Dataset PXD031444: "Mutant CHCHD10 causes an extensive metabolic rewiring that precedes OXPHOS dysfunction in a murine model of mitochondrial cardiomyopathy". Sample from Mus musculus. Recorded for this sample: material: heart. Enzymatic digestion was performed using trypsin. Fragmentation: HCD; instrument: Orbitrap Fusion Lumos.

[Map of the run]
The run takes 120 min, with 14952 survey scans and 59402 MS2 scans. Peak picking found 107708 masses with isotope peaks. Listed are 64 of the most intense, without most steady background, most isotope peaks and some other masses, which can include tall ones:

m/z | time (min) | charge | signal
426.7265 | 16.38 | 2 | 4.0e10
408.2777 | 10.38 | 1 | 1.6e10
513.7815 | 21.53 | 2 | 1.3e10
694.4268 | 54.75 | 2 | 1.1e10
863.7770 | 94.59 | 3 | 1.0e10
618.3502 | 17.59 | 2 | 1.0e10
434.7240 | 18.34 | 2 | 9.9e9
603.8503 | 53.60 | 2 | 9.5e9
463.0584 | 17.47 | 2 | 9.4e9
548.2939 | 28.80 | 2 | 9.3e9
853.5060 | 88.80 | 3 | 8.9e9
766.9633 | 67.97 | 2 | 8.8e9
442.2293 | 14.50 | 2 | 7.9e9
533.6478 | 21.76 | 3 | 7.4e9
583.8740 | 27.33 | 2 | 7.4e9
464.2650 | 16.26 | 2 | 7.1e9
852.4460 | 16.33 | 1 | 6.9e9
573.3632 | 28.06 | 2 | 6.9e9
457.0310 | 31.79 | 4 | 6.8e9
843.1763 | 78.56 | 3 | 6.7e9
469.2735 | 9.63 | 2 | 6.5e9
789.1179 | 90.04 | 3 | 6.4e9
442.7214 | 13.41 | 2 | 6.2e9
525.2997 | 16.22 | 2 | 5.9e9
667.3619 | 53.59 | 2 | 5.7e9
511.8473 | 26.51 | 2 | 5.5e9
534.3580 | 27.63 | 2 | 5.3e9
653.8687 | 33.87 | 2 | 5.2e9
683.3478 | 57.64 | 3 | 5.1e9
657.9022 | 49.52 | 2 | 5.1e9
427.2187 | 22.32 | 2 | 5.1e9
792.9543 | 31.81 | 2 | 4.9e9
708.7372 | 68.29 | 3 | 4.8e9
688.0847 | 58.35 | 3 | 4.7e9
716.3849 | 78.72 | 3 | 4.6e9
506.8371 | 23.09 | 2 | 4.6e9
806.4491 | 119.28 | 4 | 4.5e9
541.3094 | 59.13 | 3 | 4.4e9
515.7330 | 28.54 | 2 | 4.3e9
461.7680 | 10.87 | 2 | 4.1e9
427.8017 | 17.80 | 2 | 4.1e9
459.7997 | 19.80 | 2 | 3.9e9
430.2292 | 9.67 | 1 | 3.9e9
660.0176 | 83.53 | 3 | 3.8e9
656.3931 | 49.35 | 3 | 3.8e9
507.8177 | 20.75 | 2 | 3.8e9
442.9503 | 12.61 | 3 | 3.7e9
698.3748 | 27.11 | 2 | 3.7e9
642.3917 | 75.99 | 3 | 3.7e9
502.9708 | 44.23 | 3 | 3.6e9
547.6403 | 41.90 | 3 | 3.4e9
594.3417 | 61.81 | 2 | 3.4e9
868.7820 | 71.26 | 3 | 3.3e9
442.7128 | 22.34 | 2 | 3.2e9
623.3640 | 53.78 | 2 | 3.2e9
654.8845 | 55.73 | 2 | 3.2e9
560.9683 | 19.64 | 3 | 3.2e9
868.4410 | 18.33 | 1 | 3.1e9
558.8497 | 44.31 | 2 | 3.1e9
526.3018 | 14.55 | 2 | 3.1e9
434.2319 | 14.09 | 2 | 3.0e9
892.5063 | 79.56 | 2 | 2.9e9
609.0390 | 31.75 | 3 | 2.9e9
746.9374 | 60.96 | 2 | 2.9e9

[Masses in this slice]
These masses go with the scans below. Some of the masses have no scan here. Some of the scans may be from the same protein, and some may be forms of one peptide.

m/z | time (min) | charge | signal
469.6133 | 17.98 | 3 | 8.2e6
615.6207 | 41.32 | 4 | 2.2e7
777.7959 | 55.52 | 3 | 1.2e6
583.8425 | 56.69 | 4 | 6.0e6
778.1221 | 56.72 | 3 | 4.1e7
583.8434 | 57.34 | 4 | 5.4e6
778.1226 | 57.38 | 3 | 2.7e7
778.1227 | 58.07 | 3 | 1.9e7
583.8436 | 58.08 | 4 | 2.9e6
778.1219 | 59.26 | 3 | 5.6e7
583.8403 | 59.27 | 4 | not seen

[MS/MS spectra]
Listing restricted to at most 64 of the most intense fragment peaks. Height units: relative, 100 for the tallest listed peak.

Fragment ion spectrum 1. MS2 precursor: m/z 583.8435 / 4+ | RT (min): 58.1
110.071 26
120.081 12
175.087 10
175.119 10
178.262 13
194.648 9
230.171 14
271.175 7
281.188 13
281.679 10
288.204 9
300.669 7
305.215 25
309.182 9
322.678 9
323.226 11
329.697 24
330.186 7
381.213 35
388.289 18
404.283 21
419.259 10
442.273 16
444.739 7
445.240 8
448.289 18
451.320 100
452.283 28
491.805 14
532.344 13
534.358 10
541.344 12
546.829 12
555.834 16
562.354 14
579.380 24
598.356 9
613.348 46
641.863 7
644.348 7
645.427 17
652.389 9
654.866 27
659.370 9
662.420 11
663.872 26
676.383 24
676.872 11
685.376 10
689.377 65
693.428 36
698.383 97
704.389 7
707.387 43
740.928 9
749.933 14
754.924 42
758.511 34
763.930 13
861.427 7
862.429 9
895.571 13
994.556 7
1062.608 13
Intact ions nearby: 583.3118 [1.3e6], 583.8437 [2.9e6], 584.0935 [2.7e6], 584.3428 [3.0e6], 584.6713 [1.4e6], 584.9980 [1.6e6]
Peak assignments: 451.32 -> y1 | 698.38 -> b10-H2O 2+ | 613.35 -> b8 2+ | 707.39 -> b10 2+ | 754.92 -> b11-H2O 2+ | 693.43 -> y3 | 758.51 -> b4 | 654.87 -> b9-H2O 2+ | 663.87 -> b9 2+ | 110.07 -> immonium H | 305.22 -> intact tag | 579.38 -> y2 | 404.28 -> b1 | 448.29 -> b5 2+ | 645.43 -> b3 | 555.83 -> b7 2+ | 562.35 -> y2-NH3 | 491.81 -> b6 2+ | 895.57 -> b5 | 763.93 -> b11 2+ | 532.34 -> b2 | 546.83 -> b7-H2O 2+ | 281.68 -> y2-NH3 2+
What it could be:
#1 [+304.2071]-VQLLHSQN[+0.9840]TSLINQK[+304.2071] (prob. 0.95)

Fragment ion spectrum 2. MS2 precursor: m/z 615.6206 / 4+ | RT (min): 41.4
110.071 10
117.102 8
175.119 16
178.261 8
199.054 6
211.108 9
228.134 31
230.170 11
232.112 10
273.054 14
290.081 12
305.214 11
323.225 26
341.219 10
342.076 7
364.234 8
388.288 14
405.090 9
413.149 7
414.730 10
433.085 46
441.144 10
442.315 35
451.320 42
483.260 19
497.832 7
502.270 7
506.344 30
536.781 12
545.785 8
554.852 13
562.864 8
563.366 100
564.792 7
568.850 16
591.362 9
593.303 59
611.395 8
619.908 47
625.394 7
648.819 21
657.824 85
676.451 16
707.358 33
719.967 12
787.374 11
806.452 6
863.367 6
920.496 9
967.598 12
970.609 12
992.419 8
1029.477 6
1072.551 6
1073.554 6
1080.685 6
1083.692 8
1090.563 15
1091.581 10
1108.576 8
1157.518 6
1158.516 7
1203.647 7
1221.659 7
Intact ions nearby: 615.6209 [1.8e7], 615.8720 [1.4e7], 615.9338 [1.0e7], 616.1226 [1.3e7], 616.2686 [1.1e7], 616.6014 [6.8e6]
Peak assignments: 563.37 -> y4 2+ | 619.91 -> y5 2+ | 451.32 -> y1 | 442.32 -> y2 2+ | 228.13 -> b2 | 506.34 -> y3 2+ | 676.45 -> y6 2+ | 1090.56 -> b10-H2O | 554.85 -> y4-NH3 2+ | 719.97 -> y7 2+ | 305.21 -> intact tag | 341.22 -> b3 | 110.07 -> immonium H | 211.11 -> b2-NH3 | 920.50 -> b8 | 591.36 -> b5 | 611.40 -> y5-NH3 2+ | 545.79 -> b10-H2O 2+ | 1108.58 -> b10 | 364.23 -> int. LLH | 1203.65 -> b11-H2O | 1221.66 -> b11 | 497.83 -> y3-NH3 2+ | 502.27 -> b9-H2O 2+ | 806.45 -> b7
What it could be:
#1 VQLLHSQNTSLINQK[+304.2071]K[+304.2071] (prob. 0.99)

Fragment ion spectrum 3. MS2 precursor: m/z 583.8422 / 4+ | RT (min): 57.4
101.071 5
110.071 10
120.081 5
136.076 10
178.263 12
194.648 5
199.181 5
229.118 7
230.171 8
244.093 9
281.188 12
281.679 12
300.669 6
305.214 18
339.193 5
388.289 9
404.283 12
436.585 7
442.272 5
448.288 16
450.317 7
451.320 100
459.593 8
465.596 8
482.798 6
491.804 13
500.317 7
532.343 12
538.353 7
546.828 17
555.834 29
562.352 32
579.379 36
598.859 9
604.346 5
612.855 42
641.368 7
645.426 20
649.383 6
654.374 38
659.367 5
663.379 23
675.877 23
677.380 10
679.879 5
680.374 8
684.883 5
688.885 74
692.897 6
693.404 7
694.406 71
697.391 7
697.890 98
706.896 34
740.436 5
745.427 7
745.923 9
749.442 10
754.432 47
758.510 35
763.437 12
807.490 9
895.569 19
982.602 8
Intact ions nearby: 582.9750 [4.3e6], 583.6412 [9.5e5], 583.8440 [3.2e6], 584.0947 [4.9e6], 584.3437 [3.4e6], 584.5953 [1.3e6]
The same precursor as scan 1. A modification may sit on another residue here, which would move the fragments between the two sites. The peaks in common include scan 1's b3, b4, b5, b5 2+, b6 2+, b7 2+, y1 and y2.
Peak assignments: 451.32 -> y1 | 697.89 -> b10-H2O 2+ | 694.41 -> y3 | 754.43 -> b11-H2O 2+ | 612.86 -> b8 2+ | 654.37 -> b9-H2O 2+ | 579.38 -> y2 | 758.51 -> b4 | 706.90 -> b10 2+ | 562.35 -> y2-NH3 | 555.83 -> b7 2+ | 663.38 -> b9 2+ | 675.88 -> y9 2+ | 645.43 -> b3 | 895.57 -> b5 | 305.21 -> intact tag | 546.83 -> b7-H2O 2+ | 448.29 -> b5 2+ | 491.80 -> b6 2+ | 281.68 -> y2-NH3 2+ | 404.28 -> b1 | 532.34 -> b2 | 763.44 -> b11 2+ | 110.07 -> immonium H | 677.38 -> y3-NH3 | 807.49 -> y4 | 244.09 -> int. N[+0.9840]Q | 982.60 -> b6 | 229.12 -> int. IN[+0.9840] | 482.80 -> b6-H2O 2+ | 339.19 -> y3-NH3 2+ | 101.07 -> immonium Q | 604.35 -> b8-NH3 2+
What it could be:
#1 [+304.2071]-VQLLHSQNTSLIN[+0.9840]QK[+304.2071] (prob. 0.99)

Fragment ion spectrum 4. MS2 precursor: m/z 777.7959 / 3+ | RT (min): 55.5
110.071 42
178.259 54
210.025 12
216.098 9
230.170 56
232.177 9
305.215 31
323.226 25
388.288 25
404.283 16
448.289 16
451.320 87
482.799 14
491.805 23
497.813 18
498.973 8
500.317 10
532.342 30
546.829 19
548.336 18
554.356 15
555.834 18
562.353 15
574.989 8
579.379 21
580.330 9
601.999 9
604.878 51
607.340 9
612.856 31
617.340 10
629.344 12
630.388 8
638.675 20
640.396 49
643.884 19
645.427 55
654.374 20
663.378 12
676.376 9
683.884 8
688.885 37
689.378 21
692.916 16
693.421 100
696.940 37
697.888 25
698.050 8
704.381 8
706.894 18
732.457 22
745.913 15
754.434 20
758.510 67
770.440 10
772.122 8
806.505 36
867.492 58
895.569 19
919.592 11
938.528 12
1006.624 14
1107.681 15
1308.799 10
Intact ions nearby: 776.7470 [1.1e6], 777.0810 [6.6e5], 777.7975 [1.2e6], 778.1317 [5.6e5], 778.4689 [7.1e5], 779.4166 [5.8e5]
Relative to scan 3, this peptide measures about 0.97 Da lighter. Recurring here: that scan's b5 2+, b6 2+, b7 2+, b8 2+, b9 2+, b10 2+, y1 and y2. Moved by the same mass: that scan's y3 to 693.42, y4 to 806.51.
Peak assignments: 693.42 -> y3 | 451.32 -> y1 | 758.51 -> b4 | 645.43 -> b3 | 110.07 -> immonium H | 806.51 -> y4 | 305.22 -> intact tag | 612.86 -> b8 2+ | 532.34 -> b2 | 697.89 -> b10-H2O 2+ | 491.81 -> b6 2+ | 579.38 -> y2 | 654.37 -> b9-H2O 2+ | 754.43 -> b11-H2O 2+ | 546.83 -> b7-H2O 2+ | 895.57 -> b5 | 555.83 -> b7 2+ | 706.89 -> b10 2+ | 448.29 -> b5 2+ | 404.28 -> b1 | 562.35 -> y2-NH3 | 1107.68 -> y7 | 482.80 -> b6-H2O 2+ | 1006.62 -> y6 | 663.38 -> b9 2+ | 919.59 -> y5 | 216.10 -> int. SQ | 772.12 -> p-NH3 3+
What it could be:
#1 [+304.2071]-VQLLHSQNTSLINQK[+304.2071] (prob. 0.99)

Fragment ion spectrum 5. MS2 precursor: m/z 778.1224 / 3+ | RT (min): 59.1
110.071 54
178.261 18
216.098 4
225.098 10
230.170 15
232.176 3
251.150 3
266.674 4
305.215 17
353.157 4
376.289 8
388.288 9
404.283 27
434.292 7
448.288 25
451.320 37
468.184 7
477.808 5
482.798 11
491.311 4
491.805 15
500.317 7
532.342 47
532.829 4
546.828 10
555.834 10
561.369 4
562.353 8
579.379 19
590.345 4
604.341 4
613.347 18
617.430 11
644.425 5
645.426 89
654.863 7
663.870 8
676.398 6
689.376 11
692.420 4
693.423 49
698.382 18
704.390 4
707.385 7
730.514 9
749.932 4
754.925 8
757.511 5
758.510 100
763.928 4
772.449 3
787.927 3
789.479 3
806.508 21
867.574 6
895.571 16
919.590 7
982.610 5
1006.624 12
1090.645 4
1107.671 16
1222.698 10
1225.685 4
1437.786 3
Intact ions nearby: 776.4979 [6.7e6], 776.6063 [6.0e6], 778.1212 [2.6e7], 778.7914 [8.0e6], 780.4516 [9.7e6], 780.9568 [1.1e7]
The same neutral mass as scan 1, in a different charge state. Recurring here: scan 1's b7 2+, b8 2+, b9 2+, b10 2+, b11 2+, y1, y2 and y3.
Peak assignments: 758.51 -> b4 | 645.43 -> b3 | 110.07 -> immonium H | 693.42 -> y3 | 532.34 -> b2 | 451.32 -> y1 | 404.28 -> b1 | 448.29 -> b5 2+ | 806.51 -> y4 | 579.38 -> y2 | 613.35 -> b8 2+ | 698.38 -> b10-H2O 2+ | 305.22 -> intact tag | 1107.67 -> y7 | 895.57 -> b5 | 491.81 -> b6 2+ | 1006.62 -> y6 | 482.80 -> b6-H2O 2+ | 617.43 -> a3 | 546.83 -> b7-H2O 2+ | 555.83 -> b7 2+ | 1222.70 -> y8 | 225.10 -> int. HS | 730.51 -> a4 | 376.29 -> a1 | 562.35 -> y2-NH3 | 754.93 -> b11-H2O 2+ | 663.87 -> b9 2+ | 707.39 -> b10 2+ | 468.18 -> int. HSQN[+0.9840] | 434.29 -> y1-NH3 | 919.59 -> y5 | 654.86 -> b9-H2O 2+ | 867.57 -> a5 | 676.40 -> y3-NH3 | 982.61 -> b6 | 216.10 -> int. SQ | 763.93 -> b11 2+ | 561.37 -> y2-H2O | 1090.65 -> y7-NH3 | 604.34 -> b8-H2O 2+ | 1225.69 -> b8 | 353.16 -> int. HSQ | 251.15 -> int. LH | 1437.79 -> y10 | 789.48 -> y4-NH3 | 772.45 -> p-NH3 3+ | 787.93 -> y11 2+
What it could be:
#1 [+304.2071]-VQLLHSQN[+0.9840]TSLINQK[+304.2071] (prob. 0.99)

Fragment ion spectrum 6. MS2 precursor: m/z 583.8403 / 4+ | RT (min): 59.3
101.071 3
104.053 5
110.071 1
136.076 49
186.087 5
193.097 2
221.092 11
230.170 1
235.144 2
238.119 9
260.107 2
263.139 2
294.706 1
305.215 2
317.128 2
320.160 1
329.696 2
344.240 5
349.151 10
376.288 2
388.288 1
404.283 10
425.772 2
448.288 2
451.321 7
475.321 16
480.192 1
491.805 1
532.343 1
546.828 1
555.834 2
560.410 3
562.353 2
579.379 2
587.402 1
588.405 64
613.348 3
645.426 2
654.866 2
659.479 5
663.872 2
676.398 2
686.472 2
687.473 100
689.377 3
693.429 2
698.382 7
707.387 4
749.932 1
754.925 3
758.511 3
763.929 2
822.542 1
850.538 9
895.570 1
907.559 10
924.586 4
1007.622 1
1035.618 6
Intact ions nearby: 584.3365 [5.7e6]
Same precursor as scan 3, but 2 min later. A modification may sit on another residue here, which would move the fragments between the two sites. Shared peaks include scan 3's b3, b4, b5, b5 2+, b6 2+, b7 2+, y1 and y2.
Peak assignments: 404.28 -> b1 | 698.38 -> b10-H2O 2+ | 451.32 -> y1 | 707.39 -> b10 2+ | 758.51 -> b4 | 101.07 -> immonium Q | 754.93 -> b11-H2O 2+ | 613.35 -> b8 2+ | 693.43 -> y3 | 305.22 -> intact tag | 376.29 -> a1 | 555.83 -> b7 2+ | 663.87 -> b9 2+ | 654.87 -> b9-H2O 2+ | 763.93 -> b11 2+ | 645.43 -> b3 | 676.40 -> y3-NH3 | 579.38 -> y2 | 448.29 -> b5 2+ | 562.35 -> y2-NH3 | 546.83 -> b7-H2O 2+ | 895.57 -> b5 | 491.81 -> b6 2+ | 532.34 -> b2 | 110.07 -> immonium H
What it could be:
#1 [+304.2071]-VQLLHSQN[+0.9840]TSLINQK[+304.2071] (prob. 0.95)

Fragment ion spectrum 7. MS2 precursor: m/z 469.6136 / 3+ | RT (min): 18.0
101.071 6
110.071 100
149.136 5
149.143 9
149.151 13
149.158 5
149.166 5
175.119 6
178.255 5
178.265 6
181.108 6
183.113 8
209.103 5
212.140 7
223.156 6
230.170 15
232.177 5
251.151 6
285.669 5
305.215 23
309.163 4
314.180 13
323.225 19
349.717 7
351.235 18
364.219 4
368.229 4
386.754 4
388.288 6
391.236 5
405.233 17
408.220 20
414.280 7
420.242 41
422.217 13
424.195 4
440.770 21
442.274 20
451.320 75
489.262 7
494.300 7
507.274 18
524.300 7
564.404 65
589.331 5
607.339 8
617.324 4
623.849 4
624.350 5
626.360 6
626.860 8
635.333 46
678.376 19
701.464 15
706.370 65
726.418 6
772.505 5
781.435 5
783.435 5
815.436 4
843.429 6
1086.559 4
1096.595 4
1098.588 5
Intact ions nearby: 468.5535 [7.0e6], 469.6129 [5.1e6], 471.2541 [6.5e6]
Peak assignments: 110.07 -> immonium H | 451.32 -> y1 | 564.40 -> y2 | 706.37 -> b4 | 635.33 -> b3 | 420.24 -> b1 | 305.22 -> intact tag | 442.27 -> y5-NH3 2+ | 678.38 -> a4 | 507.27 -> b2 | 351.24 -> y3 2+ | 701.46 -> y3 | 422.22 -> b5 2+ | 607.34 -> a3 | 494.30 -> y6 2+ | 489.26 -> b2-H2O | 251.15 -> int. HL | 181.11 -> int. AH-CO | 843.43 -> b5 | 223.16 -> int. HL-CO | 101.07 -> immonium Q | 772.51 -> y4 | 209.10 -> int. AH | 815.44 -> a5 | 386.75 -> y4 2+ | 424.20 -> int. SQAH | 617.32 -> b3-H2O
What it could be:
#1 [+304.2071]-N[+0.9840]SQAHLK[+304.2071] (prob. 0.99)

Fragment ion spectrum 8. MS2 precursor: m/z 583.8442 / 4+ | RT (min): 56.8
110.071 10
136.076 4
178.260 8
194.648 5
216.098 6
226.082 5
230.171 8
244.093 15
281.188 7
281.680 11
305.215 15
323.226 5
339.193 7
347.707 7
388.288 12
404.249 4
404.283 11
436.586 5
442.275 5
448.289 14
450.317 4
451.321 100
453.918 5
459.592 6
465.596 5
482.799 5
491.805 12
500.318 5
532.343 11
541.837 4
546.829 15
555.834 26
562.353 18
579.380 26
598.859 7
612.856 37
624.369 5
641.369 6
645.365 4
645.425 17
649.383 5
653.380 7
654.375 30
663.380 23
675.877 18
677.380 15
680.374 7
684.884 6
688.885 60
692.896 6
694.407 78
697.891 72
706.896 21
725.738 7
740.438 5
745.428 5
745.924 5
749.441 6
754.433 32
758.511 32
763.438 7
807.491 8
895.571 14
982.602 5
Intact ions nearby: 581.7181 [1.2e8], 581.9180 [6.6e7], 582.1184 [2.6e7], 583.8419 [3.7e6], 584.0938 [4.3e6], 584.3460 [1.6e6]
The same neutral mass as scan 5, at another charge, but 2 min earlier. A modification may sit on another residue here, which would move the fragments between the two sites. Recurring here: scan 5's b4, b5, b5 2+, b6, b6 2+, b7 2+, y1 and y2.
Peak assignments: 451.32 -> y1 | 694.41 -> y3 | 697.89 -> b10-H2O 2+ | 612.86 -> b8 2+ | 754.43 -> b11-H2O 2+ | 758.51 -> b4 | 654.38 -> b9-H2O 2+ | 555.83 -> b7 2+ | 579.38 -> y2 | 663.38 -> b9 2+ | 706.90 -> b10 2+ | 562.35 -> y2-NH3 | 675.88 -> y9 2+ | 645.43 -> b3 | 244.09 -> int. N[+0.9840]Q | 546.83 -> b7-H2O 2+ | 305.22 -> intact tag | 677.38 -> y3-NH3 | 895.57 -> b5 | 448.29 -> b5 2+ | 491.81 -> b6 2+ | 404.28 -> b1 | 532.34 -> b2 | 281.68 -> y2-NH3 2+ | 110.07 -> immonium H | 807.49 -> y4 | 347.71 -> y3 2+ | 763.44 -> b11 2+ | 339.19 -> y3-NH3 2+ | 216.10 -> int. SQ | 982.60 -> b6 | 482.80 -> b6-H2O 2+ | 404.25 -> y4 2+
What it could be:
#1 [+304.2071]-VQLLHSQNTSLIN[+0.9840]QK[+304.2071] (prob. 0.98)

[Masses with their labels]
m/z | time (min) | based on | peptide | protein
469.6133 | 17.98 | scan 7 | [+304.2071]-N[+0.9840]SQAHLK[+304.2071] | Myh6
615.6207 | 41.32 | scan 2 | VQLLHSQNTSLINQK[+304.2071]K[+304.2071] | Myh6 (or a close relative)
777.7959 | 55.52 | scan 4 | [+304.2071]-VQLLHSQNTSLINQK[+304.2071] | Myh6 (or a close relative)
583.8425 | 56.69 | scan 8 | [+304.2071]-VQLLHSQNTSLIN[+0.9840]QK[+304.2071] | Myh6 (or a close relative)
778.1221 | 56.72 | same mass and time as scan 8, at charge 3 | [+304.2071]-VQLLHSQNTSLIN[+0.9840]QK[+304.2071] | Myh6 (or a close relative)
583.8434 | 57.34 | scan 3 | [+304.2071]-VQLLHSQNTSLIN[+0.9840]QK[+304.2071] | Myh6 (or a close relative)
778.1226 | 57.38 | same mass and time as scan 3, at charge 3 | [+304.2071]-VQLLHSQNTSLIN[+0.9840]QK[+304.2071] | Myh6 (or a close relative)
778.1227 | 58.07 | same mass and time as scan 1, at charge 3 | [+304.2071]-VQLLHSQN[+0.9840]TSLINQK[+304.2071] | Myh6 (or a close relative)
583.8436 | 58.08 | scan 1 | [+304.2071]-VQLLHSQN[+0.9840]TSLINQK[+304.2071] | Myh6 (or a close relative)
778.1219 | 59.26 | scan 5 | [+304.2071]-VQLLHSQN[+0.9840]TSLINQK[+304.2071] | Myh6 (or a close relative)
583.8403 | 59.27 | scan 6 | [+304.2071]-VQLLHSQN[+0.9840]TSLINQK[+304.2071] | Myh6 (or a close relative)

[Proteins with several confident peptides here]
- Scans 1, 2, 3, 4, 5, 6, 7 and 8: 3 peptides of Myosin-6 (Myh6, Q02566). These scans cover residues 1647-1653 and 1715-1730 of its 1938 residues. 2 of the peptides could also come from a close relative.